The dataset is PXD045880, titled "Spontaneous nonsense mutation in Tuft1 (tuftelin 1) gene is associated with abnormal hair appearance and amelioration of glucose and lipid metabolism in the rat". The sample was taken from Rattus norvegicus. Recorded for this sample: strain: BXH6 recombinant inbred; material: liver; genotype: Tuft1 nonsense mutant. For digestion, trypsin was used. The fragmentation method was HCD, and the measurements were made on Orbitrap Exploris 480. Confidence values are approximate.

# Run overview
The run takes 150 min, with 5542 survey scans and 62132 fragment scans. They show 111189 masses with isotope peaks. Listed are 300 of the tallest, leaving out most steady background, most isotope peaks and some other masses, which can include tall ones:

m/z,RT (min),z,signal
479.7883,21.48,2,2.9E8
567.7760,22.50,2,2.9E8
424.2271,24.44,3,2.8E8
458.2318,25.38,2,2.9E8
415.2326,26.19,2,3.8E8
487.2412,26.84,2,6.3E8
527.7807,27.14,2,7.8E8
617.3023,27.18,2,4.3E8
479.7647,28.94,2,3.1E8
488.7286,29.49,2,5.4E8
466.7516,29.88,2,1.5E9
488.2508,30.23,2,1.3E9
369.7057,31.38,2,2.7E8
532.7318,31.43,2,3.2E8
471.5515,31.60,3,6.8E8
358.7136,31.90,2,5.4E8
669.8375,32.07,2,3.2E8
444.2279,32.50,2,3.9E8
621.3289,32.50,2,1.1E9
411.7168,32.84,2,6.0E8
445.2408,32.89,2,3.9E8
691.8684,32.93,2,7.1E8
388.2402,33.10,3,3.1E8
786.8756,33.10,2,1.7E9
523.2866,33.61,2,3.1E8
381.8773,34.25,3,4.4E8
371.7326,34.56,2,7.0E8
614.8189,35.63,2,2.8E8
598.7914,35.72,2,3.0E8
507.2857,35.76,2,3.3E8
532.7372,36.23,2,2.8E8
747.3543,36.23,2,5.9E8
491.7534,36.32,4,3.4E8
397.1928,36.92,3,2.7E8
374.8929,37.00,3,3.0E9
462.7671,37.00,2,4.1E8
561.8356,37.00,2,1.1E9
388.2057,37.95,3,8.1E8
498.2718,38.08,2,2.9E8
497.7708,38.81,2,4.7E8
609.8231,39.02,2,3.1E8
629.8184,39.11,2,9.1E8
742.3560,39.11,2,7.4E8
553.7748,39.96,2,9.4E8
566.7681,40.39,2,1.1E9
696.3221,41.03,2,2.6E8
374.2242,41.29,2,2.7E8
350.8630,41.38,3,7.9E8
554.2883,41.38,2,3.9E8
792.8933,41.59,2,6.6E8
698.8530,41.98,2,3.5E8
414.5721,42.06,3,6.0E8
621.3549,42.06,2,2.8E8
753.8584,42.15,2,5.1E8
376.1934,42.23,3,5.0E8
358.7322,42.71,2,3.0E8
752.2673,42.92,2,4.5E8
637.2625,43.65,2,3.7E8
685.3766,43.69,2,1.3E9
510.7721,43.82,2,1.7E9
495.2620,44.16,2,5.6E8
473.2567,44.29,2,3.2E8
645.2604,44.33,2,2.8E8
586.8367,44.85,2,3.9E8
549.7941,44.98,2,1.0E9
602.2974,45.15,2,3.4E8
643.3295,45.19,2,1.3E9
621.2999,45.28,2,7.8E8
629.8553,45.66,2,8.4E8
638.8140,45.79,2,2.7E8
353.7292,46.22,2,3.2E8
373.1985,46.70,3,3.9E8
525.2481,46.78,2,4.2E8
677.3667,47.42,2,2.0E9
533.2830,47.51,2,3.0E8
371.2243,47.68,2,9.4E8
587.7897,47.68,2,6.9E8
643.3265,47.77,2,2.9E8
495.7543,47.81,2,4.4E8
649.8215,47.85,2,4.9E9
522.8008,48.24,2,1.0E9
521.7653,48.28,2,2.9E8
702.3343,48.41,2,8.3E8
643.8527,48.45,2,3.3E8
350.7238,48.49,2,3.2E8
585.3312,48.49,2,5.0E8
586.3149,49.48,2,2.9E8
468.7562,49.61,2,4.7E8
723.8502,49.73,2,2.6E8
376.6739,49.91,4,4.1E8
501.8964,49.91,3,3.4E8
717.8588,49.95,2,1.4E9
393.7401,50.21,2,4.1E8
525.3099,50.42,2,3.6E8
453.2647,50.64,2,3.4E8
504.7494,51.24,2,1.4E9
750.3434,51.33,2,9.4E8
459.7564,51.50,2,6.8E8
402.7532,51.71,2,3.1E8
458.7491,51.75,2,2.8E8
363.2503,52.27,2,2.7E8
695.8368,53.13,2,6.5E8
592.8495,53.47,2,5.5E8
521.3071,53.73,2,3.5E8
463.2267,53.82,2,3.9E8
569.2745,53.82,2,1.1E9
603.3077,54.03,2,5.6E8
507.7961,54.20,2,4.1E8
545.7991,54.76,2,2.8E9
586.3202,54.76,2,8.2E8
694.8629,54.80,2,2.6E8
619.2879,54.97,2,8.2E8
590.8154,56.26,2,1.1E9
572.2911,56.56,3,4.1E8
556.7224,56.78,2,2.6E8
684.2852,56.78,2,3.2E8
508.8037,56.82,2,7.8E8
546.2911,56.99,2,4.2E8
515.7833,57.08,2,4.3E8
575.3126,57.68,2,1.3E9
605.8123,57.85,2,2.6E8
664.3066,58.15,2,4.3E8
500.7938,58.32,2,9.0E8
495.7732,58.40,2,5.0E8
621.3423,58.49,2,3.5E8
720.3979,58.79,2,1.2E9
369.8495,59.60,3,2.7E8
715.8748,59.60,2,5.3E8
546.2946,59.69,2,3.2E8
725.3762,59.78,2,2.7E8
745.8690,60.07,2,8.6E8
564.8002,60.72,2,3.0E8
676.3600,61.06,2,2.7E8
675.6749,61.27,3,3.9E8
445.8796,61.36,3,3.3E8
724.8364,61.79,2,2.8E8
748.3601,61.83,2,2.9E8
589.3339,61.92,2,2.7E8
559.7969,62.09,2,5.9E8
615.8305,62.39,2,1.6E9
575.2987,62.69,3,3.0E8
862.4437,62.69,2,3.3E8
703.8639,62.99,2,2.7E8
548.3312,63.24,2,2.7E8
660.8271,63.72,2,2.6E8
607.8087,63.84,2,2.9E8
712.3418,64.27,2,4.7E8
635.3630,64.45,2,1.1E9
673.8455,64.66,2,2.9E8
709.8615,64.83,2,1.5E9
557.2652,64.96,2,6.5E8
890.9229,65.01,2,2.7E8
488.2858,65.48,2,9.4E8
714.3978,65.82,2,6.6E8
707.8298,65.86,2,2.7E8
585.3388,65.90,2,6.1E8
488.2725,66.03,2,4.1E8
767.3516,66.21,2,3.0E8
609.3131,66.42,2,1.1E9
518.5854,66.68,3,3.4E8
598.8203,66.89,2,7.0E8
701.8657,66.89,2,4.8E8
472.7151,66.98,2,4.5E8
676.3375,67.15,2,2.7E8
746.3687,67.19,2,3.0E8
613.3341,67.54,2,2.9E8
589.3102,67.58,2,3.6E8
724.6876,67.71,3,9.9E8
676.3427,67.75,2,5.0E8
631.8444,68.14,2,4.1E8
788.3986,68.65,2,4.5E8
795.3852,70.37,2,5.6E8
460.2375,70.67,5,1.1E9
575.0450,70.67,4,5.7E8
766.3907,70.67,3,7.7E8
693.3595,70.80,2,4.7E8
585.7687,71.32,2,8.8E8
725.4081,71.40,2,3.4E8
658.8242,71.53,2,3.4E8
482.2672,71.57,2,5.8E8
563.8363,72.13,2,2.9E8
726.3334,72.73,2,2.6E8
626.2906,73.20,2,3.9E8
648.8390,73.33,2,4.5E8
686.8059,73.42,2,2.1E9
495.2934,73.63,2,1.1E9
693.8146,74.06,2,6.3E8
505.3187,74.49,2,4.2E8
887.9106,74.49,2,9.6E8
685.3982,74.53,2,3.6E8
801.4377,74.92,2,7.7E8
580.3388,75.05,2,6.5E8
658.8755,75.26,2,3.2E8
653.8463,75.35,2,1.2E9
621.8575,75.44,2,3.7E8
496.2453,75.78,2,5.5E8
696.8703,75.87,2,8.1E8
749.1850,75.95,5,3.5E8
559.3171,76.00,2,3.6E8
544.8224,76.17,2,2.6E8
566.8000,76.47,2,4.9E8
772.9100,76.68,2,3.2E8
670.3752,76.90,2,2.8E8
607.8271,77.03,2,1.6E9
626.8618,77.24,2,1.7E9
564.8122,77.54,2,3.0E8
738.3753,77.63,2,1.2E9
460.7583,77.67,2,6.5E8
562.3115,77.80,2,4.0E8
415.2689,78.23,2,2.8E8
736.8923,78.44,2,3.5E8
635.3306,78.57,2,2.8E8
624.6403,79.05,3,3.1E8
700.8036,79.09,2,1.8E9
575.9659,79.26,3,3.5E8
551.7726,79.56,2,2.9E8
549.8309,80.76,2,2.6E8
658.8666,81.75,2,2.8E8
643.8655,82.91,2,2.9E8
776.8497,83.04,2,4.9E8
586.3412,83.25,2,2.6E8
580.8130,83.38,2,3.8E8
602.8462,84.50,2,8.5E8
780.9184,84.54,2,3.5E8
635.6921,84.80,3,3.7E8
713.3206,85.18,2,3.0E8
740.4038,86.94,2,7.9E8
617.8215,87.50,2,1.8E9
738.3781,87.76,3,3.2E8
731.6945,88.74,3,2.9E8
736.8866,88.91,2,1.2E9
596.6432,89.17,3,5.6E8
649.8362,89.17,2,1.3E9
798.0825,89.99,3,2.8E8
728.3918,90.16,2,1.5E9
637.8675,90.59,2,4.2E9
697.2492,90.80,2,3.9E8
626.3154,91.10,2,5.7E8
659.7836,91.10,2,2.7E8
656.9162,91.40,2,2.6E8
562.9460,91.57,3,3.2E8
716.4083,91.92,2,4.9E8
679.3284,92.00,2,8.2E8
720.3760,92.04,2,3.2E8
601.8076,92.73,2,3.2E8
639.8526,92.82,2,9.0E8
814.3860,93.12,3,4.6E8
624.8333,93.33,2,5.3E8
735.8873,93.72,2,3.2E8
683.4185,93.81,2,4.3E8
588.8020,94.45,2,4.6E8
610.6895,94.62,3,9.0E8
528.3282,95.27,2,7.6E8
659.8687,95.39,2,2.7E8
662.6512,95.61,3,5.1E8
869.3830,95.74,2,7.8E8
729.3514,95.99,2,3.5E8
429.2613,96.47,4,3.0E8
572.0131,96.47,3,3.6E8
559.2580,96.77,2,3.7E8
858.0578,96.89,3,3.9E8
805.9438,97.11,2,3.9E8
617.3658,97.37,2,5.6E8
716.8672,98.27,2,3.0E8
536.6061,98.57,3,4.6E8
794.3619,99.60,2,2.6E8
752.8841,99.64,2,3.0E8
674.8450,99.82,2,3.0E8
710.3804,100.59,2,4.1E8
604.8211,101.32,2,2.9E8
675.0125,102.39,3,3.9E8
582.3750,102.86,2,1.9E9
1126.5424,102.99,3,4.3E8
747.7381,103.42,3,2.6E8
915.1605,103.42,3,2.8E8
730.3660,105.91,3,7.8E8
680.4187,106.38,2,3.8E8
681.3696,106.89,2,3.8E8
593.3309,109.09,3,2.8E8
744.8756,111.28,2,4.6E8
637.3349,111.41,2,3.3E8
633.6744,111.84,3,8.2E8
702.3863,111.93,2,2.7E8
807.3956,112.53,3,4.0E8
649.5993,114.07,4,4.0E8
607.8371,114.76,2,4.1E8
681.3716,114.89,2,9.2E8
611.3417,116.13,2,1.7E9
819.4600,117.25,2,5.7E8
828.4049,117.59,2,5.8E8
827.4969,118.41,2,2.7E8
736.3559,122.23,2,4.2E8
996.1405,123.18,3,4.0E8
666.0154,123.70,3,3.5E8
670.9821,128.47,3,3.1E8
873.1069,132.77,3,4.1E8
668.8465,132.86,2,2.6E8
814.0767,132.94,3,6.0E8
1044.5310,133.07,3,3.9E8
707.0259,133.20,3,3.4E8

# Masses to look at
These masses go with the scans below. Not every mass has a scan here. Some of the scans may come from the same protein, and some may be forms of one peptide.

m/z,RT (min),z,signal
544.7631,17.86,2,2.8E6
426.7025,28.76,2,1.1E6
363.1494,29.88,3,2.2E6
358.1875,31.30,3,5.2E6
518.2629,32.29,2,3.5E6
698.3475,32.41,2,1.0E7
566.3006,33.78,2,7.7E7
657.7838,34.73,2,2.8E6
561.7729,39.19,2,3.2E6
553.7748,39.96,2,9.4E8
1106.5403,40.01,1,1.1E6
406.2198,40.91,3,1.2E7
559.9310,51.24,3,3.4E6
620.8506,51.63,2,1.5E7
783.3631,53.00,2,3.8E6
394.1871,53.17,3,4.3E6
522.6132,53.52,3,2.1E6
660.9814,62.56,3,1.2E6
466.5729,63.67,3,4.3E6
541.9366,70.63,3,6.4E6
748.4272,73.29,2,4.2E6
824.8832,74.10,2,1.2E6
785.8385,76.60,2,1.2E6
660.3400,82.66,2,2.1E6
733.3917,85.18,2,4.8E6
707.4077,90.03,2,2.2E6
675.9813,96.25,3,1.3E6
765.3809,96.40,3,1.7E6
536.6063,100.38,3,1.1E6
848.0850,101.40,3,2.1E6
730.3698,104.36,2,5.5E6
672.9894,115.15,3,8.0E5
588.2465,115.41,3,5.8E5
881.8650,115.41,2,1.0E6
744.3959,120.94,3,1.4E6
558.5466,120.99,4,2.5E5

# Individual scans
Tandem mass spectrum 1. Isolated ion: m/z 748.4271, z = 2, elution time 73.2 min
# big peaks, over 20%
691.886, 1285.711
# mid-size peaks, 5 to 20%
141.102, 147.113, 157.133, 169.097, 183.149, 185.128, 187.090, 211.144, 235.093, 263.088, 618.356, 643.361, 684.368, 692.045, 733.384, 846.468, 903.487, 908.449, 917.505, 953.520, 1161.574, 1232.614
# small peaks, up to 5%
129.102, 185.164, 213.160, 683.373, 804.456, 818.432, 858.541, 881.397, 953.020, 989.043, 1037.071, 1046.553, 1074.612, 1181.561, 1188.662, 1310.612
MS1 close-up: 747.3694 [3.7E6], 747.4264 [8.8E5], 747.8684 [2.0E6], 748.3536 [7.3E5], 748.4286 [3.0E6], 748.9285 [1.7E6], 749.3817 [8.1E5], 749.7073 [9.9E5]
Assigned peaks: 858.541 [y8], 1074.612 [y10], 1188.662 [y11], 1285.711 [y12], 643.361 [y12²⁺], 691.886 [y13²⁺], 211.144 [b2], 683.373 [y13-NH3²⁺], 183.149 [a2], 185.164 [internal-LV-CO], 213.160 [internal-LV]
Interpretation: IPPNSETTLVLVGR [fairly high, 90%]
From: Band 3 anion transport protein (Slc4a1, P23562)
Probable second peptide in the scan: MMADEALDSGLVSR, charge 2, m/z 747.85; its peaks: 263.088 [b2], 618.356 [y6], 733.384 [y7], 846.468 [y8], 917.505 [y9], 1046.553 [y10], 1161.574 [y11], 1232.614 [y12]

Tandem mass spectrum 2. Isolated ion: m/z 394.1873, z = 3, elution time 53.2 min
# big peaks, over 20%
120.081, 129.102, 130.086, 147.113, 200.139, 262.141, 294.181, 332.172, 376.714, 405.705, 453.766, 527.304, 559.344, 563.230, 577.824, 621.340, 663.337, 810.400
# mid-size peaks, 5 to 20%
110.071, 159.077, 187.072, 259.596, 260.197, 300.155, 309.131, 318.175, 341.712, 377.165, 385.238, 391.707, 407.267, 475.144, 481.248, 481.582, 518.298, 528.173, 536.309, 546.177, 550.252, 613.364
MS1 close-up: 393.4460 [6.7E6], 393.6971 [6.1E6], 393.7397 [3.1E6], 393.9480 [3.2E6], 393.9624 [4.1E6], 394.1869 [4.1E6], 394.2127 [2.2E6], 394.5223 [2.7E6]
Assigned peaks: 147.113 [y1], 294.181 [y2], 407.267 [y3], 536.309 [y4], 475.144 [b4], 546.177 [b5], 129.102 [y1-H2O], 130.086 [y1-NH3], 518.298 [y4-H2O], 528.173 [b5-H2O], 300.155 [internal-AVE], 110.071 [Imm-H], 120.081 [Imm-F]
Interpretation: SC(mmts)HTAVELFK [high, 99%]
From: Protein sel-1 homolog 1 (Sel1l, Q80Z70)

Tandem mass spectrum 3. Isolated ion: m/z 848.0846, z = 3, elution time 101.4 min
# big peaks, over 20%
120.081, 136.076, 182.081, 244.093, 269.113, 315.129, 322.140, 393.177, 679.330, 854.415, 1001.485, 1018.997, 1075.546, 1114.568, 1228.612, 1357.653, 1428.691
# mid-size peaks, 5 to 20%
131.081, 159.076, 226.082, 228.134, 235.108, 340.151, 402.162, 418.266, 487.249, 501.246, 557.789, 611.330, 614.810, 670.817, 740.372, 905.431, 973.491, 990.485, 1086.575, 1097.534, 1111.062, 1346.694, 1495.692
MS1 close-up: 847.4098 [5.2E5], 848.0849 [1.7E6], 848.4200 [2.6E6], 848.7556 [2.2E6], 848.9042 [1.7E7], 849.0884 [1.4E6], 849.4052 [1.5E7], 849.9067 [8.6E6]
Assigned peaks: 418.266 [y4], 1346.694 [y12], 1495.692 [y13], 905.431 [y17²⁺], 990.485 [y19²⁺], 1018.997 [y20²⁺], 1075.546 [y21²⁺], 1111.062 [y22²⁺], 159.076 [b2], 322.140 [b3], 393.177 [b4], 131.081 [a2], 228.134 [internal-LGG], 136.076 [Imm-Y]
Interpretation: SAYALGGLGSGIC(mmts)PNKETLMDLGTK [fairly high, 90%]
From: Carbamoyl-phosphate synthase [ammonia], mitochondrial (Cps1, P07756)

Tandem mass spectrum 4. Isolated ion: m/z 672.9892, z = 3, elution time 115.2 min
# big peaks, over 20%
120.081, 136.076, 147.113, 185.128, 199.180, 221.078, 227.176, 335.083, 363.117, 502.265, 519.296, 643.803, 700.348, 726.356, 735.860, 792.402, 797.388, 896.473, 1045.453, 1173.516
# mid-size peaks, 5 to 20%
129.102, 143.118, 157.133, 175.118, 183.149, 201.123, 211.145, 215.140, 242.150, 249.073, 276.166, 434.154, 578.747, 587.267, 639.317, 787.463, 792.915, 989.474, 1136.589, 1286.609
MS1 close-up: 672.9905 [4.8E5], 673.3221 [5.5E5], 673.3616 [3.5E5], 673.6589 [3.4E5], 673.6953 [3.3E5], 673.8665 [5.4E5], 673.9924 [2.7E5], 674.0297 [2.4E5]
Assigned peaks: 175.118 [y1], 276.166 [y2], 502.265 [y4], 639.317 [y5], 726.356 [y6], 797.388 [y7], 896.473 [y8], 1045.453 [y9], 1173.516 [y10], 587.267 [y10²⁺], 1286.609 [y11], 643.803 [y11²⁺], 700.348 [y12²⁺], 735.860 [y13²⁺], 792.402 [y14²⁺], 249.073 [b2], 363.117 [b3], 434.154 [b4], 578.747 [y10-NH3²⁺], 221.078 [a2], 157.133 [internal-AL-CO], 185.128 [internal-AL], 199.180 [internal-LL-CO], 227.176 [internal-LL], 242.150 [internal-LQ], 335.083 [internal-C(mmts)NA]
Interpretation: VC(mmts)NALALLQC(mmts)VASHPETR [high, 99%]
From: CCR4-NOT transcription complex subunit 9 (Cnot9, Q5PQL2)

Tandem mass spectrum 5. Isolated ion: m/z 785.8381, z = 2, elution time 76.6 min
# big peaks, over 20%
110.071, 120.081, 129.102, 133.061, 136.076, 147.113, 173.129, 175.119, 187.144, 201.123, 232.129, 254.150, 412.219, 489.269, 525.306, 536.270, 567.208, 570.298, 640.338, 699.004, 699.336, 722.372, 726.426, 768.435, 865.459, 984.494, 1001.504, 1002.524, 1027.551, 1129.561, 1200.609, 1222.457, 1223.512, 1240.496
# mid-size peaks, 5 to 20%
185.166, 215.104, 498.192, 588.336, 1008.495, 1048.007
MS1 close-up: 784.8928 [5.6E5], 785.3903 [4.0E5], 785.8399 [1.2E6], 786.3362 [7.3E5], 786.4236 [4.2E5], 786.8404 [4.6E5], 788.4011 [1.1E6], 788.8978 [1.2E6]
Assigned peaks: 133.061 [y1], 232.129 [y2], 489.269 [y5], 1240.496 [b14], 215.104 [y2-NH3], 1222.457 [b14-H2O]
Interpretation: GSGAC(mmts)GVNTMASSAVVN [fairly high, 90%]
From: Cathepsin F (Ctsf, Q499S6)

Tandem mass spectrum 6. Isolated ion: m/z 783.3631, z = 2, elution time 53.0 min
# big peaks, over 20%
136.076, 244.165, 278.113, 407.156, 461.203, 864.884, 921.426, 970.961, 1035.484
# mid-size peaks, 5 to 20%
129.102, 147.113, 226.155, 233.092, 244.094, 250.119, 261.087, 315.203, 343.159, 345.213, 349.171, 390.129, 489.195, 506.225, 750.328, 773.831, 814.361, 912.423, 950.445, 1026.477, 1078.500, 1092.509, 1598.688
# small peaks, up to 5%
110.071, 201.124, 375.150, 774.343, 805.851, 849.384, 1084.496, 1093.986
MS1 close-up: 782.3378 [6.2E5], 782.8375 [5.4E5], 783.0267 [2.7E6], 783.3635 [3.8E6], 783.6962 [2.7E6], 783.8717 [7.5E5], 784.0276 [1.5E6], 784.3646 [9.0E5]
Assigned peaks: 147.113 [y1], 315.203 [y3], 849.384 [y8], 950.445 [y9], 1078.500 [y10], 375.150 [b4], 129.102 [y1-H2O], 201.124 [y2-NH3], 814.361 [b8-NH3]
Interpretation: TSADLQTNAC(mmts)VTPAK [medium, 80%]; TSADLQTNAC(mmts)VTAPK [very low, 10%]
Two adjacent residues could be the other way round.
From: Arsenite methyltransferase (As3mt, Q8VHT6), if the peptide is right

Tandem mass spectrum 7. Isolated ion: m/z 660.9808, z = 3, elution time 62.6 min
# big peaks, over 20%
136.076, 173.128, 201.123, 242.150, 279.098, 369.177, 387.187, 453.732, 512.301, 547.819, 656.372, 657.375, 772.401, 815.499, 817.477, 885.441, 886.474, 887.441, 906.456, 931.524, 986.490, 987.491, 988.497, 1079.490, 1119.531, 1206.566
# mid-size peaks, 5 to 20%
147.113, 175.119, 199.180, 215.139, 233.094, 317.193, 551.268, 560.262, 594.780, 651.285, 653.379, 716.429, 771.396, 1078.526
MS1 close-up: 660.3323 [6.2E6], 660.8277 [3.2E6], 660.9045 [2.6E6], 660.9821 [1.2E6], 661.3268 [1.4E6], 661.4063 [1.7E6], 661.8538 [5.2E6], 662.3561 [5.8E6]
Assigned peaks: 147.113 [y1], 653.379 [y6], 201.123 [y2-NH3]
Interpretation: GAVTGHEEC(mmts)VDALLQHGAK [low, 60%]; another sequence or form [low, 40%]
From: Ankyrin repeat domain 28 (Ankrd28, A0A8I6APS9), if the peptide is right

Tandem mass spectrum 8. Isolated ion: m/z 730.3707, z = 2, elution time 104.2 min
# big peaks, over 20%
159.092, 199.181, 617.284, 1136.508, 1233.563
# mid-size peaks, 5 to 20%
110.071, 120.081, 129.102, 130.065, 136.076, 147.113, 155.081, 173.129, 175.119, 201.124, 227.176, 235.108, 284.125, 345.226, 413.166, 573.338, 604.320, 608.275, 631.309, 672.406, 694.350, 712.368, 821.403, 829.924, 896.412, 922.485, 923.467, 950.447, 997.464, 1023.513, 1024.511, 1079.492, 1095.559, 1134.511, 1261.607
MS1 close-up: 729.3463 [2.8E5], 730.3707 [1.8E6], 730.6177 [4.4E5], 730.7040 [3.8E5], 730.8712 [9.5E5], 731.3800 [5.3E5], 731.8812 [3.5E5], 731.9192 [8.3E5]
Assigned peaks: 175.119 [y1], 345.226 [y3], 573.338 [y5], 672.406 [y6], 821.403 [y7], 950.447 [y8], 1079.492 [y9], 1136.508 [y10], 1233.563 [y11], 617.284 [y11²⁺], 227.176 [b2], 608.275 [y11-H2O²⁺], 199.181 [a2], 155.081 [internal-PG], 284.125 [internal-PGE], 413.166 [internal-PGEE]
Interpretation: LLPGEEC(mmts)VLDGLR [high, 99%]
From: SET binding factor 1 (Sbf1, M0RAP5)

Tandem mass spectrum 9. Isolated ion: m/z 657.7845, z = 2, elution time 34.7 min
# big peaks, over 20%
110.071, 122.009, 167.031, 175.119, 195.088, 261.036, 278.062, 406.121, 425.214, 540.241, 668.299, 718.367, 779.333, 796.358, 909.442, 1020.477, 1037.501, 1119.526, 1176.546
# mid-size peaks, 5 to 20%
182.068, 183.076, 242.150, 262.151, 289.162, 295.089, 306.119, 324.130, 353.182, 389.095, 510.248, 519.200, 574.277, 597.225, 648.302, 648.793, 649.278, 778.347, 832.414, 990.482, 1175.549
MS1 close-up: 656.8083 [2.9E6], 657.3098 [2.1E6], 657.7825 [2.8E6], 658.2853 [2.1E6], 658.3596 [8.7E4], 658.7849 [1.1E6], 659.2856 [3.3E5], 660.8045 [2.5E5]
Assigned peaks: 175.119 [y1], 262.151 [y2], 425.214 [y3], 540.241 [y4], 668.299 [y5], 796.358 [y6], 909.442 [y7], 1037.501 [y8], 278.062 [b2], 406.121 [b3], 519.200 [b4], 778.347 [y6-H2O], 779.333 [y6-NH3], 1020.477 [y8-NH3], 510.248 [y8-H2O²⁺], 574.277 [y9-H2O²⁺], 261.036 [b2-NH3], 389.095 [b3-NH3], 122.009 [a1], 242.150 [internal-QL]
Interpretation: C(mmts)QQLQQDYSR [high, 99%]
From: CDK5 regulatory subunit-associated protein 3 (Cdk5rap3, Q9JLH7)

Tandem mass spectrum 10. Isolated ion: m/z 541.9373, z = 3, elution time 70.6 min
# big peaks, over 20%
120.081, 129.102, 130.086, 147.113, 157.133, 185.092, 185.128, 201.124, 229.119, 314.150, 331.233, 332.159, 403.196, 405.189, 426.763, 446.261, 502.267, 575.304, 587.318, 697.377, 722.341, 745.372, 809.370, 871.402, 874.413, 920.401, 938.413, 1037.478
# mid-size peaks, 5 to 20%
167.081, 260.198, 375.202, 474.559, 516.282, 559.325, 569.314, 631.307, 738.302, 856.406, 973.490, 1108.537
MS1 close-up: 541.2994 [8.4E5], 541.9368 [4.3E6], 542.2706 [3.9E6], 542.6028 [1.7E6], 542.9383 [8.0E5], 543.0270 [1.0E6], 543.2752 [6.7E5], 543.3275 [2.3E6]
Assigned peaks: 147.113 [y1], 260.198 [y2], 331.233 [y3], 446.261 [y4], 575.304 [y5], 722.341 [y6], 809.370 [y7], 405.189 [y7²⁺], 938.413 [y8], 1037.478 [y9], 185.128 [b2], 516.282 [b5], 587.318 [b6], 129.102 [y1-H2O], 130.086 [y1-NH3], 745.372 [y7-CH4SO], 874.413 [y8-CH4SO], 920.401 [y8-H2O], 157.133 [a2], 559.325 [a6], 167.081 [internal-PS-H2O], 185.092 [internal-PS], 201.124 [internal-VE-CO], 229.119 [internal-VE], 314.150 [internal-PSF-H2O], 332.159 [internal-PSF], 403.196 [internal-APSF], 502.267 [internal-PSFAV], 631.307 [internal-PSFAVE], 120.081 [Imm-F]
Interpretation: IAPSFAVESM(ox)EDALK [high, 99%]
From: Carbamoyl-phosphate synthase [ammonia], mitochondrial (Cps1, P07756)

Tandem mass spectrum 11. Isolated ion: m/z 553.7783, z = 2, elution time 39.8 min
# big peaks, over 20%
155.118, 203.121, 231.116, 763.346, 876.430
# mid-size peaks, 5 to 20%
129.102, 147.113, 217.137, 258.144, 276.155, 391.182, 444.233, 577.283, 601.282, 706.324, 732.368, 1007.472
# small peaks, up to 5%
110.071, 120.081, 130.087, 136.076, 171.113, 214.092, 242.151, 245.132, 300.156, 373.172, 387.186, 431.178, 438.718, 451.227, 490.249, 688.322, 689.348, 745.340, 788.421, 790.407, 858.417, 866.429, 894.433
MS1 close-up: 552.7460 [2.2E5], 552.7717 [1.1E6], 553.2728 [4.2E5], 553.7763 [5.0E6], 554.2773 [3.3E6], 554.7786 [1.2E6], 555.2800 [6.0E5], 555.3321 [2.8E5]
Assigned peaks: 147.113 [y1], 276.155 [y2], 391.182 [y3], 490.249 [y4], 577.283 [y5], 706.324 [y6], 763.346 [y7], 876.430 [y8], 438.718 [y8²⁺], 1007.472 [y9], 231.116 [b2], 129.102 [y1-H2O], 130.087 [y1-NH3], 258.144 [y2-H2O], 373.172 [y3-H2O], 745.340 [y7-H2O], 858.417 [y8-H2O], 203.121 [a2], 171.113 [internal-IG], 217.137 [internal-MI-CO], 245.132 [internal-MI], 300.156 [internal-IGE], 387.186 [internal-IGES], 431.178 [internal-ESVD]
Interpretation: VMIGESVDEK [high, 99%]
From: Carbamoyl-phosphate synthase [ammonia], mitochondrial (Cps1, P07756)

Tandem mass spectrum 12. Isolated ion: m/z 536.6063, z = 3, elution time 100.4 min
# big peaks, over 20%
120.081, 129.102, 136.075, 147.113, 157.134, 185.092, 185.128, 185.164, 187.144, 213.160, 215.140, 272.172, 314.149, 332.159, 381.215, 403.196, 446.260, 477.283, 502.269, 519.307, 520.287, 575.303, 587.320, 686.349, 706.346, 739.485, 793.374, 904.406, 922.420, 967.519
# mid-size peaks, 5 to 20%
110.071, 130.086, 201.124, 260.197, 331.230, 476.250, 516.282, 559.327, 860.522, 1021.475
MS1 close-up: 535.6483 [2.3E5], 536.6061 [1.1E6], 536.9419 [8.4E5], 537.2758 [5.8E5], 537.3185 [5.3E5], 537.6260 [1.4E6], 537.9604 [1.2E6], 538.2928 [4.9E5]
Against scan 10, this peptide measures about 15.99 Da lighter. Recurring here: scan 10's b2, b5, b6, y1, y2, y3, y4 and y5. Moved by the same mass: that scan's y6 to 706.346, y7 to 793.374, y8 to 922.420, y9 to 1021.475.
Assigned peaks: 147.113 [y1], 260.197 [y2], 331.230 [y3], 446.260 [y4], 575.303 [y5], 706.346 [y6], 793.374 [y7], 922.420 [y8], 1021.475 [y9], 185.128 [b2], 516.282 [b5], 587.320 [b6], 129.102 [y1-H2O], 130.086 [y1-NH3], 904.406 [y8-H2O], 157.134 [a2], 559.327 [a6], 185.092 [internal-PS], 314.149 [internal-PSF-H2O], 332.159 [internal-PSF], 403.196 [internal-APSF], 502.269 [internal-PSFAV], 120.081 [Imm-F]
Interpretation: IAPSFAVESMEDALK [high, 99%]
From: Carbamoyl-phosphate synthase [ammonia], mitochondrial (Cps1, P07756)

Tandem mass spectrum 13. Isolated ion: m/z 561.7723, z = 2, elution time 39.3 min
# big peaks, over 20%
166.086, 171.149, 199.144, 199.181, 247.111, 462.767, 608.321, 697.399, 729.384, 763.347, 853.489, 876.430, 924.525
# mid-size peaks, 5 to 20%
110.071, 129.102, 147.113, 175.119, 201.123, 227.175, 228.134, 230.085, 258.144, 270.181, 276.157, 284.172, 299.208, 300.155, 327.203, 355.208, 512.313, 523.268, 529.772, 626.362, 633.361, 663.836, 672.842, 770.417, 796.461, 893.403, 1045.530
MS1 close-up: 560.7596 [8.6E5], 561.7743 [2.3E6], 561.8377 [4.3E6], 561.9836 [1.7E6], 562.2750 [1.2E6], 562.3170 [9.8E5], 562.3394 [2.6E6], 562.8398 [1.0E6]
Relative to scan 11, the neutral mass is about 15.99 Da heavier. Recurring here: that scan's y1, y2, y7 and y8. Moved by the same mass: scan 11's b2 to 247.111.
Assigned peaks: 147.113 [y1], 276.157 [y2], 763.347 [y7], 876.430 [y8], 247.111 [b2], 129.102 [y1-H2O], 258.144 [y2-H2O], 529.772 [parent-CH4SO²⁺]
Interpretation: VM(ox)IGESVDEK [fairly high, 90%]
From: Carbamoyl-phosphate synthase [ammonia], mitochondrial (Cps1, P07756)
Probable second peptide in the scan: VVAGVASALAHK, charge 2, m/z 561.84; its peaks: 199.144 [b2], 270.181 [b3], 284.172 [y2], 327.203 [b4], 355.208 [y3], 626.362 [y6], 697.399 [y7], 853.489 [y9], 924.525 [y10]

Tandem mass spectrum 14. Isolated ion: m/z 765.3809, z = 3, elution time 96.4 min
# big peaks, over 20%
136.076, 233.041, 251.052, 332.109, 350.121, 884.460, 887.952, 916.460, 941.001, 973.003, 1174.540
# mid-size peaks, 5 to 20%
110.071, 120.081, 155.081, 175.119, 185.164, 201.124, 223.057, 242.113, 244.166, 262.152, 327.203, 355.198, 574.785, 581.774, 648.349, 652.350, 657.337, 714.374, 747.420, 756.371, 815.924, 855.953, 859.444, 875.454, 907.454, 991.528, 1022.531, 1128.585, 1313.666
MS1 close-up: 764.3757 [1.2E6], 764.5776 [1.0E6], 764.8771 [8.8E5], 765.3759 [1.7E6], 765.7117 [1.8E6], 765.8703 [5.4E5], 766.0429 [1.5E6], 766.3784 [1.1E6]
Assigned peaks: 175.119 [y1], 262.152 [y2], 991.528 [y8], 1128.585 [y9], 1313.666 [y11], 657.337 [y11²⁺], 815.924 [y14²⁺], 859.444 [y15²⁺], 887.952 [y16²⁺], 916.460 [y17²⁺], 973.003 [y18²⁺], 1022.531 [y19²⁺], 251.052 [b2], 350.121 [b3], 855.953 [y16-CH4SO²⁺], 884.460 [y17-CH4SO²⁺], 907.454 [y17-H2O²⁺], 941.001 [y18-CH4SO²⁺], 233.041 [b2-H2O], 332.109 [b3-H2O], 223.057 [a2], 201.124 [internal-TV], 327.203 [internal-VIGG], 110.071 [Imm-H], 120.081 [Imm-F]
Interpretation: C(mmts)TVIGGSGFLGQHM(ox)VEQLLSR [high, 99%]
From: Sterol-4-alpha-carboxylate 3-dehydrogenase, decarboxylating (Nsdhl, Q5PPL3)

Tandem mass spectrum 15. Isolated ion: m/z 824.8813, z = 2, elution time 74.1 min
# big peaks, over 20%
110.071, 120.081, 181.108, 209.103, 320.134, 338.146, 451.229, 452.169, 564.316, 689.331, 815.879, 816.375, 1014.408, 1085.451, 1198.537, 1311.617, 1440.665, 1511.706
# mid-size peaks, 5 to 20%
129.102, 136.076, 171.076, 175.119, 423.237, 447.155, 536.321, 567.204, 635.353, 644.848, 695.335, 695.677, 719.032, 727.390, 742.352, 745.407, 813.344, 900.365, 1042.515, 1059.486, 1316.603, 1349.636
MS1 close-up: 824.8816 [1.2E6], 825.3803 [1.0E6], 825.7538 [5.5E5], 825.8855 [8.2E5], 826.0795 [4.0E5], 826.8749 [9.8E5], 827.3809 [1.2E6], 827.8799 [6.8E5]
Assigned peaks: 175.119 [y1], 452.169 [y3], 567.204 [y4], 813.344 [y6], 900.365 [y7], 1014.408 [y8], 1085.451 [y9], 1198.537 [y10], 1311.617 [y11], 1440.665 [y12], 1511.706 [y13], 209.103 [b2], 338.146 [b3], 451.229 [b4], 564.316 [b5], 635.353 [b6], 320.134 [b3-H2O], 181.108 [a2], 423.237 [a4], 536.321 [a5], 815.879 [parent-H2O²⁺], 816.375 [parent-NH3²⁺], 110.071 [Imm-H], 120.081 [Imm-F]
Interpretation: HAELIANSFVDQC(mmts)R [high, 99%]
From: Ataxin-10 (Atxn10, Q9ER24)

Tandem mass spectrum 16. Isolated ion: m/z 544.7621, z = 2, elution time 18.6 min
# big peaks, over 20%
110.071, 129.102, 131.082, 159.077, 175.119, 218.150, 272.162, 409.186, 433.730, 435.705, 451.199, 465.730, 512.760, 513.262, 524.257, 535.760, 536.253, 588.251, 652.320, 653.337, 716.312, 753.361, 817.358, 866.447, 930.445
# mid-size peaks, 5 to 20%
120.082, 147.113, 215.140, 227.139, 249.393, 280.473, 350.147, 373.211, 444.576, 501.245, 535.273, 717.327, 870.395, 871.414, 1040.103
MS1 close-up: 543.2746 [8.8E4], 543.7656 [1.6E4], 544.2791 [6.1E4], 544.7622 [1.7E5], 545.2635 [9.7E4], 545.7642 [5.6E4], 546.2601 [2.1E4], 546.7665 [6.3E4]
Assigned peaks: 175.119 [y1], 451.199 [y3], 588.251 [y4], 716.312 [y5], 817.358 [y6], 409.186 [y6²⁺], 930.445 [y7], 465.730 [y7²⁺], 501.245 [y8²⁺], 159.077 [b2], 272.162 [b3], 373.211 [b4], 524.257 [y4-CH4SO], 652.320 [y5-CH4SO], 350.147 [y5-NH3²⁺], 753.361 [y6-CH4SO], 866.447 [y7-CH4SO], 433.730 [y7-CH4SO²⁺], 131.082 [a2], 512.760 [parent-CH4SO²⁺], 535.760 [parent-H2O²⁺], 536.253 [parent-NH3²⁺], 215.140 [internal-LT], 110.071 [Imm-H], 513.262 [parent-CH4SO²⁺ 13C]
Interpretation: SALTQHM(ox)ER [high, 99%]
From: Alanine--glyoxylate aminotransferase 2, mitochondrial (Agxt2, Q64565)

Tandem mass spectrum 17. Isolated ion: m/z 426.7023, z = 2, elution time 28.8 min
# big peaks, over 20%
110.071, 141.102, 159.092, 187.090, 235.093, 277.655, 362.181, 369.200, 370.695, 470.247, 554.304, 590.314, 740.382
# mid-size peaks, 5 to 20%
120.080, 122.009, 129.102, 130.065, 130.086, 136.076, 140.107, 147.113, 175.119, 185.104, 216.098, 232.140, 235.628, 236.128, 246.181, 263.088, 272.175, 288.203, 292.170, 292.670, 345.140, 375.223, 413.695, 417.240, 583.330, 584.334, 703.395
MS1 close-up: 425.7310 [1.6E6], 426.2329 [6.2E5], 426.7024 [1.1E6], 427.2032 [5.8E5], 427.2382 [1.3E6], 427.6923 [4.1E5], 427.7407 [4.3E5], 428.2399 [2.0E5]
Assigned peaks: 147.113 [y1], 246.181 [y2], 375.223 [y3], 590.314 [y5], 703.395 [y6], 263.088 [b2], 129.102 [y1-H2O], 130.086 [y1-NH3], 122.009 [a1], 235.093 [a2], 345.140 [internal-SQE]
Interpretation: C(mmts)LSQEVK [high, 99%]
From: Rab GTPase-binding effector protein 2 (Rabep2, Q62835)

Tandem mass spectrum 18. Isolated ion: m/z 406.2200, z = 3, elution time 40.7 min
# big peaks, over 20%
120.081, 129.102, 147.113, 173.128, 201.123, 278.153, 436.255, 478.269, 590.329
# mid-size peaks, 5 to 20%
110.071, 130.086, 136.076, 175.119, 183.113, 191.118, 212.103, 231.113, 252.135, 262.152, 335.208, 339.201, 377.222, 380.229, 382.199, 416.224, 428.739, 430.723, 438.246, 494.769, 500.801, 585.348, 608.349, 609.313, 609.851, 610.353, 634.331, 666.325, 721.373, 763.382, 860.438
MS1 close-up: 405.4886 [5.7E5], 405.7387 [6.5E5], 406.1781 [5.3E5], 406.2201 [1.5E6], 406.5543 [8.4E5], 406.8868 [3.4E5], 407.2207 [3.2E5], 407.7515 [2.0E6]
Assigned peaks: 147.113 [y1], 278.153 [y2], 377.222 [y3], 478.269 [y4], 609.313 [y5], 666.325 [y6], 763.382 [y7], 382.199 [y7²⁺], 860.438 [y8], 430.723 [y8²⁺], 494.769 [y9²⁺], 608.349 [b6], 129.102 [y1-H2O], 130.086 [y1-NH3], 339.201 [b3-H2O], 436.255 [b4-H2O], 590.329 [b6-H2O], 721.373 [b7-H2O], 201.123 [a2], 252.135 [internal-PPG], 380.229 [internal-KPPG]
Interpretation: EVKPPGMTVMK [high, 99%]
From: Phytanoyl-CoA dioxygenase, peroxisomal (Phyh, P57093)

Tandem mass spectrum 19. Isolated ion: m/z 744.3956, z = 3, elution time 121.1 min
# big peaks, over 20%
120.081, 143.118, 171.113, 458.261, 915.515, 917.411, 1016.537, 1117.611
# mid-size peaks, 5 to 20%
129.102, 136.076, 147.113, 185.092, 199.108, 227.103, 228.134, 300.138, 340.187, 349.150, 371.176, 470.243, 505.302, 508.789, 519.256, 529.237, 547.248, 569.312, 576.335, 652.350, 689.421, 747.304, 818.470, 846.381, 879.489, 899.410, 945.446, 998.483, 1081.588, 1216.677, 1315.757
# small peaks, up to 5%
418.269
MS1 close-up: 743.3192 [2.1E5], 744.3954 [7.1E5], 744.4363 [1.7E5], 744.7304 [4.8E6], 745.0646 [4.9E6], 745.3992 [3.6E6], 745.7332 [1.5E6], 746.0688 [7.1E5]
Assigned peaks: 147.113 [y1], 418.269 [y4], 505.302 [y5], 576.335 [y6], 689.421 [y7], 818.470 [y8], 915.515 [y9], 458.261 [y9²⁺], 508.789 [y10²⁺], 1117.611 [y11], 1216.677 [y12], 1315.757 [y13], 171.113 [b2], 228.134 [b3], 129.102 [y1-H2O], 529.237 [b6-NH3], 899.410 [b10-NH3], 998.483 [b11-NH3], 143.118 [a2], 199.108 [internal-TP], 227.103 [internal-PE], 300.138 [internal-PMA], 340.187 [internal-PEI], 371.176 [internal-PMAA], 470.243 [internal-PMAAV], 569.312 [internal-PMAAVV], 120.081 [Imm-F]
Interpretation: GIGNGFPMAAVVTTPEIASSLAK [high, 99%]
From: Alanine--glyoxylate aminotransferase 2, mitochondrial (Agxt2, Q64565)

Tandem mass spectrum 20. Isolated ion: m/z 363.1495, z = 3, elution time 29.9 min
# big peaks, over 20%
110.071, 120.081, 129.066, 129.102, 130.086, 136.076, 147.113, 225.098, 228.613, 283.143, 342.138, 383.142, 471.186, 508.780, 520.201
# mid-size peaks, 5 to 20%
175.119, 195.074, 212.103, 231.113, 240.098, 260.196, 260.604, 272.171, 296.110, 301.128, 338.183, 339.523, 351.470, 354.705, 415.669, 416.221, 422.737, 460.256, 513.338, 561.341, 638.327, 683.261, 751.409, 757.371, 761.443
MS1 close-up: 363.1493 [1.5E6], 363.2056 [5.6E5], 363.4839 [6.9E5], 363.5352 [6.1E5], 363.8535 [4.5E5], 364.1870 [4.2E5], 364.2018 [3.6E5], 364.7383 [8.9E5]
Assigned peaks: 147.113 [y1], 296.110 [y2], 383.142 [y3], 520.201 [y4], 260.604 [y4²⁺], 683.261 [y5], 342.138 [y5²⁺], 415.669 [y6²⁺], 129.102 [y1-H2O], 130.086 [y1-NH3], 471.186 [y7-NH3²⁺], 240.098 [b2-H2O], 225.098 [internal-HS], 301.128 [internal-YH], 110.071 [Imm-H], 120.081 [Imm-F], 136.076 [Imm-Y]
Interpretation: EQFYHSC(mmts)K [high, 99%]
From: CDK5 regulatory subunit-associated protein 3 (Cdk5rap3, Q9JLH7)

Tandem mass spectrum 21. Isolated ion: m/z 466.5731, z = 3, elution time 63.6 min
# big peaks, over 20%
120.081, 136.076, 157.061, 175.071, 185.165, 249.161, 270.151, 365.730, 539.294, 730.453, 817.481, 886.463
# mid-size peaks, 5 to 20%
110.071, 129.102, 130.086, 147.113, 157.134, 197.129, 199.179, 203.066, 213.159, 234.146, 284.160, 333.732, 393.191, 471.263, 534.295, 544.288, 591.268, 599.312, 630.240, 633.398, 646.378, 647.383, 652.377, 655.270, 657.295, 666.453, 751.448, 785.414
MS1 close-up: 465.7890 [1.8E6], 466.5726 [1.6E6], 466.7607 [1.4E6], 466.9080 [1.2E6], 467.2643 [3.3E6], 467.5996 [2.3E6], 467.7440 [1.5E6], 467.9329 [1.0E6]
Assigned peaks: 147.113 [y1], 539.294 [y5], 270.151 [y5²⁺], 652.377 [y6], 751.448 [y7], 129.102 [y1-H2O], 130.086 [y1-NH3], 630.240 [b6-NH3], 393.191 [internal-PGTH], 110.071 [Imm-H]
Interpretation: NNGC(mmts)LVVLPGTHK [fairly high, 90%]
From: Phytanoyl-CoA dioxygenase, peroxisomal (Phyh, P57093)

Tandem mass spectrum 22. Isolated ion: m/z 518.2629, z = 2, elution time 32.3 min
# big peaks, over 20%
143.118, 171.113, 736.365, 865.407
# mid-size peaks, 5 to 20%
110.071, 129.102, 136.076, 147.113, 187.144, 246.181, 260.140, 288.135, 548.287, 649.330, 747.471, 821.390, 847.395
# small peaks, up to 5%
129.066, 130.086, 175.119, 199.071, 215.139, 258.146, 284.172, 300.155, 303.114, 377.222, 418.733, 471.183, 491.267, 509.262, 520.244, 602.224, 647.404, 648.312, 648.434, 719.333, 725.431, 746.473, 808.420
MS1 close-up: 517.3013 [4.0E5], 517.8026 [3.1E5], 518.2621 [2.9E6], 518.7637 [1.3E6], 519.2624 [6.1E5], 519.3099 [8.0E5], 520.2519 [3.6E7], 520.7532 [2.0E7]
Assigned peaks: 147.113 [y1], 246.181 [y2], 377.222 [y3], 491.267 [y4], 548.287 [y5], 649.330 [y6], 736.365 [y7], 865.407 [y8], 171.113 [b2], 300.155 [b3], 129.102 [y1-H2O], 130.086 [y1-NH3], 719.333 [y7-NH3], 847.395 [y8-H2O], 143.118 [a2], 303.114 [internal-GNM]
Interpretation: GIESTGNMVK [high, 99%]
From: Filamin B (Flnb, A0A0G2JXT8)

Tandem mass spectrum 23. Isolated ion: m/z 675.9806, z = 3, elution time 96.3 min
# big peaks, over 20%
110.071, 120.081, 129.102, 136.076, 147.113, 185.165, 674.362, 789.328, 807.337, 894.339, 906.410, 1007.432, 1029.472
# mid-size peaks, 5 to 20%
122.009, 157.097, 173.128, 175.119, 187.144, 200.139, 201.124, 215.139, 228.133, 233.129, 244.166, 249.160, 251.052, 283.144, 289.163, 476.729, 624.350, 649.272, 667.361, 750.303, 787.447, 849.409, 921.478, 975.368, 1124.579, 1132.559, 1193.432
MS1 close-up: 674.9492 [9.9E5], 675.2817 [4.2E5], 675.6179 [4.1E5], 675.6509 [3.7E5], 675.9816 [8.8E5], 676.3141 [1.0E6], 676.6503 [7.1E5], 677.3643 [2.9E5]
Assigned peaks: 175.119 [y1], 289.163 [y2], 649.272 [y5], 807.337 [y7], 906.410 [y8], 1132.559 [y10], 894.339 [b7], 1007.432 [b8], 789.328 [y7-H2O], 249.160 [a2], 136.076 [Imm-Y]
Interpretation: YLQQPDC(mmts)LLVGTNMDNR [fairly high, 90%]
From: Glycerol-3-phosphate phosphatase (Pgp, D3ZDK7)

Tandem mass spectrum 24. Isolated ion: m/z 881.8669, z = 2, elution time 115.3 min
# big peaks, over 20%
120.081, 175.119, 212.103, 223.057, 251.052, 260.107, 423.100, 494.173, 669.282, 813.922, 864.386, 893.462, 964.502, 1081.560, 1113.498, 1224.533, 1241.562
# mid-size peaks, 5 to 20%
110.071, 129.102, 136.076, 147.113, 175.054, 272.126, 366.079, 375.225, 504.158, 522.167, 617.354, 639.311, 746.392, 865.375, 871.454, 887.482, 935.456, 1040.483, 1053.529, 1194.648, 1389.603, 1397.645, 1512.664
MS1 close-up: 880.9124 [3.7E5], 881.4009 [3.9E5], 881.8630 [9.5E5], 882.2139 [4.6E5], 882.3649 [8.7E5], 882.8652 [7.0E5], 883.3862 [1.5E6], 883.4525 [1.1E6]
Assigned peaks: 147.113 [y1], 375.225 [y3], 617.354 [y5], 746.392 [y6], 893.462 [y7], 964.502 [y8], 1113.498 [y9], 1241.562 [y10], 1397.645 [y12], 1512.664 [y13], 251.052 [b2], 366.079 [b3], 423.100 [b4], 522.167 [b5], 129.102 [y1-H2O], 1224.533 [y10-NH3], 504.158 [b5-H2O], 223.057 [a2], 494.173 [a5], 272.126 [internal-DGV], 120.081 [Imm-F]
Interpretation: TC(mmts)DGVQC(mmts)AFEELVEK [high, 99%]
From: Ras-related protein Rab-18 (Rab18, Q5EB77)

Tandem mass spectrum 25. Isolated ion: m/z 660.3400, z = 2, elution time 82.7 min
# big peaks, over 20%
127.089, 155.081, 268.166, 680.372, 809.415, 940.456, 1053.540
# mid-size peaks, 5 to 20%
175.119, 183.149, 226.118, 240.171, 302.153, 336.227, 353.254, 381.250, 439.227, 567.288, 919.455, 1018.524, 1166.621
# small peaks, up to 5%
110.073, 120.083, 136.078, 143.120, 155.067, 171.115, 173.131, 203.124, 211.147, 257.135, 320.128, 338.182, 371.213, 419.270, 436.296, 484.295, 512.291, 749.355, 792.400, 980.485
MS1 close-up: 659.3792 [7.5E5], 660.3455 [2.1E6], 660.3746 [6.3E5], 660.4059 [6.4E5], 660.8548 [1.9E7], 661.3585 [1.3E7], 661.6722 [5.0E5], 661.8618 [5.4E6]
Assigned peaks: 749.355 [y6], 919.455 [y8], 1018.524 [y9], 171.115 [b2], 302.153 [b3], 143.120 [a2]
Interpretation: GLMVGIEMVQDK [fairly high, 90%]
From: Alanine--glyoxylate aminotransferase 2, mitochondrial (Agxt2, Q64565)

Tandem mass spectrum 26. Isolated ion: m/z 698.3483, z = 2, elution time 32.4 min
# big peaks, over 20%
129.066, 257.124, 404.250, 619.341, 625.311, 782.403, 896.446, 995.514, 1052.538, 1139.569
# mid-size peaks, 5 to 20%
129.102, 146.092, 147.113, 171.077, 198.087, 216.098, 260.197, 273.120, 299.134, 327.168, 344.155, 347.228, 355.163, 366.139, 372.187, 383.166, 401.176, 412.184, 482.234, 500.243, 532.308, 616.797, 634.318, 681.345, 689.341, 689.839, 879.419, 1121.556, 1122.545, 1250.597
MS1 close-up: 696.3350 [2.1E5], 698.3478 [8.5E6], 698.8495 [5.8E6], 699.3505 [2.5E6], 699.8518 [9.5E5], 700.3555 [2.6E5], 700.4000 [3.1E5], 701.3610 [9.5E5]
Assigned peaks: 147.113 [y1], 260.197 [y2], 347.228 [y3], 404.250 [y4], 532.308 [y5], 619.341 [y6], 782.403 [y7], 896.446 [y8], 995.514 [y9], 1052.538 [y10], 1139.569 [y11], 634.318 [y12²⁺], 129.066 [b2], 257.124 [b3], 344.155 [b4], 401.176 [b5], 500.243 [b6], 129.102 [y1-H2O], 879.419 [y8-NH3], 1121.556 [y11-H2O], 1122.545 [y11-NH3], 1250.597 [y12-NH3], 625.311 [y12-H2O²⁺], 383.166 [b5-H2O], 482.234 [b6-H2O], 689.341 [parent-H2O²⁺], 689.839 [parent-NH3²⁺], 198.087 [internal-QS-H2O], 216.098 [internal-QS], 273.120 [internal-QSG], 372.187 [internal-QSGV]
Interpretation: GAQSGVNYSQGSLK [high, 99%]
From: Quinone oxidoreductase-like protein 2 (B0BNC9)

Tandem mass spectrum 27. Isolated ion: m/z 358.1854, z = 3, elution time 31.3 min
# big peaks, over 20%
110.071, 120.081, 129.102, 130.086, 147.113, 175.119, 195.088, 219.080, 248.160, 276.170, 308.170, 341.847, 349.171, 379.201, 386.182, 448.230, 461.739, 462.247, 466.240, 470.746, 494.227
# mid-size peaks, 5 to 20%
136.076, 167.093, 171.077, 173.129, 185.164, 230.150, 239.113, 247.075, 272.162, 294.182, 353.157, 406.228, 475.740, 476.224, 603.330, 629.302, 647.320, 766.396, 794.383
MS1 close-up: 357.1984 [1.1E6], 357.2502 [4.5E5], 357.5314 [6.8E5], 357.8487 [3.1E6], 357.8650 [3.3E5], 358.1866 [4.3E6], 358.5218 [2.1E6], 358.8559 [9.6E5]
Assigned peaks: 147.113 [y1], 248.160 [y2], 379.201 [y3], 494.227 [y4], 195.088 [b2], 308.170 [b3], 466.240 [b5], 129.102 [y1-H2O], 130.086 [y1-NH3], 230.150 [y2-H2O], 448.230 [b5-H2O], 167.093 [a2], 219.080 [internal-DM-CO], 247.075 [internal-DM], 272.162 [internal-ITG], 110.071 [Imm-H]
Interpretation: GHITGIDMTK [high, 99%]
From: Arsenite methyltransferase (As3mt, Q8VHT6)

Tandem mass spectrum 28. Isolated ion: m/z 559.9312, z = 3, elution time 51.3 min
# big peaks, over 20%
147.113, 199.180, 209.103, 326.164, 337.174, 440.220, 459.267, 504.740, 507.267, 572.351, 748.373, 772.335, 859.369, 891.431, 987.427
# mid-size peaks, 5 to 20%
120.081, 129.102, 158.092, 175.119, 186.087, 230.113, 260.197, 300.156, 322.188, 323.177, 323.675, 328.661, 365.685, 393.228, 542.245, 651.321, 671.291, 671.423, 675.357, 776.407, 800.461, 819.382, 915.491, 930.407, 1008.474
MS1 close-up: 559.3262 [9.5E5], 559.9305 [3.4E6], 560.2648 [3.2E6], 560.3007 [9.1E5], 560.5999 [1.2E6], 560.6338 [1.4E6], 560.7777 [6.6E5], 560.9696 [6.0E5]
Assigned peaks: 147.113 [y1], 542.245 [y4], 671.291 [y5], 772.335 [y6], 859.369 [y7], 930.407 [y8], 987.427 [y9], 209.103 [b2], 322.188 [b3], 393.228 [b4], 507.267 [b5], 748.373 [b8], 129.102 [y1-H2O], 337.174 [b7-H2O²⁺], 365.685 [b8-H2O²⁺], 158.092 [internal-AN-CO], 186.087 [internal-AN], 120.081 [Imm-F]
Interpretation: AHIANPSGASTEC(mmts)FVK [high, 99%]
From: Filamin B (Flnb, A0A0G2JXT8)

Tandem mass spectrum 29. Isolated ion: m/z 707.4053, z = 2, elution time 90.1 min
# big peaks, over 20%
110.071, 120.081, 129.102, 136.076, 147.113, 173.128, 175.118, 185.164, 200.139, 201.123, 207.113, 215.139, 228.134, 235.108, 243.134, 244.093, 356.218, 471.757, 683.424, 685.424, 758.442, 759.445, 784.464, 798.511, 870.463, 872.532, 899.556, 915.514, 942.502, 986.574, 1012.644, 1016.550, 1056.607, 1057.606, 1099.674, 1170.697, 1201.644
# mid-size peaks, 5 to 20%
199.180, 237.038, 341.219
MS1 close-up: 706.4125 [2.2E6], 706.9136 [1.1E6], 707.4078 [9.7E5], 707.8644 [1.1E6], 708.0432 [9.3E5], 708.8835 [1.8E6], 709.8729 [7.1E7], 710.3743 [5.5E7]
Assigned peaks: 147.113 [y1], 685.424 [y6], 798.511 [y7], 899.556 [y8], 1012.644 [y9], 1099.674 [y10], 244.093 [b3], 129.102 [y1-H2O]
Interpretation: AGDASLTLPNLTLK [high, 99%]
From: Tapasin-related protein (Tapbpl, A6ILT2)

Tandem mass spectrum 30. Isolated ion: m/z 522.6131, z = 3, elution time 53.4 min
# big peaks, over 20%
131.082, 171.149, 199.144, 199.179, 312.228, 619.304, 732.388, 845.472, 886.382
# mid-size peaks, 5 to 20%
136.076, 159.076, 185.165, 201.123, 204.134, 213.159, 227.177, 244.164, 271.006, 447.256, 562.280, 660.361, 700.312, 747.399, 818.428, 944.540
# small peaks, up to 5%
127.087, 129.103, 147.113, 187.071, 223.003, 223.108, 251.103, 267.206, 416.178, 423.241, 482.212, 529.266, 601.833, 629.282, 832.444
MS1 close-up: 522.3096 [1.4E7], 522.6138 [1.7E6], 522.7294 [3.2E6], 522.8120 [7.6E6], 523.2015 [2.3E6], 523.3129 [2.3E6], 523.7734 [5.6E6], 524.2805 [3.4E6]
Assigned peaks: 147.113 [y1], 244.164 [y2], 601.833 [y11²⁺], 251.103 [b2], 129.103 [y1-H2O], 223.108 [a2], 136.076 [Imm-Y]
Interpretation: YSIAVTWGGHHIPK [fairly high, 90%]
From: Filamin B (Flnb, A0A0G2JXT8)
Probable second peptide in the scan: SAGEAFC(mmts)SVK, charge 2, m/z 522.73; its peaks: 159.076 [b2], 416.178 [b5], 482.212 [y4], 629.282 [y5], 700.312 [y6], 886.382 [y8]

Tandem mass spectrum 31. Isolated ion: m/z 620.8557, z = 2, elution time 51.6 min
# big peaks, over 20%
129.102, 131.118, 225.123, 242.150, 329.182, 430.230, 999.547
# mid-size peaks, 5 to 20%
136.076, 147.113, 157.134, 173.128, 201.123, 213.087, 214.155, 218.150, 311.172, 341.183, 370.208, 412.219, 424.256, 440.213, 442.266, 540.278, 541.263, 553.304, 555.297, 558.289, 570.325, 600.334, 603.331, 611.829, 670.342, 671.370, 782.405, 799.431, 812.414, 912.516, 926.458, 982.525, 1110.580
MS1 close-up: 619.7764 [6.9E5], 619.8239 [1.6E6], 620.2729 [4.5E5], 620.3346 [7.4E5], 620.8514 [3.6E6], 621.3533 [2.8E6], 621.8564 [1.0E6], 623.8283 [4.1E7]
Assigned peaks: 147.113 [y1], 242.150 [b2], 329.182 [b3], 442.266 [b4], 129.102 [y1-H2O], 225.123 [b2-NH3], 311.172 [b3-H2O], 424.256 [b4-H2O], 214.155 [a2], 173.128 [internal-SL-CO], 201.123 [internal-SL], 136.076 [Imm-Y]
Interpretation: IQSLGRYYLK [low, 40%]; IQLSGRYYLK [very low, 20%]; another sequence or form [low, 40%]
Two adjacent residues could be the other way round.

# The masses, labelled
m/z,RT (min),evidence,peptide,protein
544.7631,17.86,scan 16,SALTQHM(ox)ER,Agxt2
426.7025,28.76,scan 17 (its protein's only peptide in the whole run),C(mmts)LSQEVK,Rabep2 (rests on one peptide)
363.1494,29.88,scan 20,EQFYHSC(mmts)K,Cdk5rap3
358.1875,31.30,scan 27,GHITGIDMTK,As3mt
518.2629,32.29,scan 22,GIESTGNMVK,Flnb
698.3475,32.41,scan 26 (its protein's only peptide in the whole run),GAQSGVNYSQGSLK,Quinone oxidoreductase-like protein 2 (B0BNC9) (rests on one peptide)
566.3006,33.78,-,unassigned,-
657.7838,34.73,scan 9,C(mmts)QQLQQDYSR,Cdk5rap3
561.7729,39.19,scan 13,VM(ox)IGESVDEK,Cps1
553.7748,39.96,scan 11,VMIGESVDEK,Cps1
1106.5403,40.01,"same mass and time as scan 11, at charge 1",VMIGESVDEK,Cps1
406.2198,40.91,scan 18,EVKPPGMTVMK,Phyh
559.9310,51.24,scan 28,AHIANPSGASTEC(mmts)FVK,Flnb
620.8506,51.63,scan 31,IQSLGRYYLK (only a guess),-
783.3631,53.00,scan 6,TSADLQTNAC(mmts)VTPAK (uncertain),"As3mt, if the peptide is right"
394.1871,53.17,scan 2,SC(mmts)HTAVELFK,Sel1l
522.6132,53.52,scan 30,YSIAVTWGGHHIPK,Flnb
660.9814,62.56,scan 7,GAVTGHEEC(mmts)VDALLQHGAK (uncertain),"Ankrd28, if the peptide is right"
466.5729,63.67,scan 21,NNGC(mmts)LVVLPGTHK,Phyh
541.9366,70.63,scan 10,IAPSFAVESM(ox)EDALK,Cps1
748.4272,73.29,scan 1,IPPNSETTLVLVGR,Slc4a1
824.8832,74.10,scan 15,HAELIANSFVDQC(mmts)R,Atxn10
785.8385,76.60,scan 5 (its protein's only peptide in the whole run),GSGAC(mmts)GVNTMASSAVVN,Ctsf (rests on one peptide)
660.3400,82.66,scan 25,GLMVGIEMVQDK,Agxt2
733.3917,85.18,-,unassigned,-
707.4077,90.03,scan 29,AGDASLTLPNLTLK,Tapbpl
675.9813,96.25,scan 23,YLQQPDC(mmts)LLVGTNMDNR,Pgp
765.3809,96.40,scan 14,C(mmts)TVIGGSGFLGQHM(ox)VEQLLSR,Nsdhl
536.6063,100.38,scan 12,IAPSFAVESMEDALK,Cps1
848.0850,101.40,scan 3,SAYALGGLGSGIC(mmts)PNKETLMDLGTK,Cps1
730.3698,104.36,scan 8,LLPGEEC(mmts)VLDGLR,Sbf1
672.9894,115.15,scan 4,VC(mmts)NALALLQC(mmts)VASHPETR,Cnot9
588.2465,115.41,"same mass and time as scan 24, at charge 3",TC(mmts)DGVQC(mmts)AFEELVEK,Rab18
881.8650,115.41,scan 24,TC(mmts)DGVQC(mmts)AFEELVEK,Rab18
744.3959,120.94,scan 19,GIGNGFPMAAVVTTPEIASSLAK,Agxt2
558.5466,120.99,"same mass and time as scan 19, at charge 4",GIGNGFPMAAVVTTPEIASSLAK,Agxt2

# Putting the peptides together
- Scans 3, 10, 11, 12 and 13: 3 peptides of Carbamoyl-phosphate synthase [ammonia], mitochondrial (Cps1, P07756). These scans cover residues 561-575, 588-612 and 1282-1291 of its 1500 residues.
- Scans 9 and 20: 2 peptides of CDK5 regulatory subunit-associated protein 3 (Cdk5rap3, Q9JLH7). These scans cover residues 136-145 and 159-166 of its 504 residues.
- Scans 16, 19 and 25: 3 peptides of Alanine--glyoxylate aminotransferase 2, mitochondrial (Agxt2, Q64565). These scans cover residues 349-371, 433-444 and 501-509 of its 512 residues.
- Scans 18 and 21: 2 peptides of Phytanoyl-CoA dioxygenase, peroxisomal (Phyh, P57093). These scans cover residues 92-102 and 202-214 of its 338 residues.
- Scans 22, 28 and 30: 3 peptides of Filamin B (Flnb, A0A0G2JXT8). These scans cover residues 263-272, 523-536 and 1268-1283 of its 2602 residues.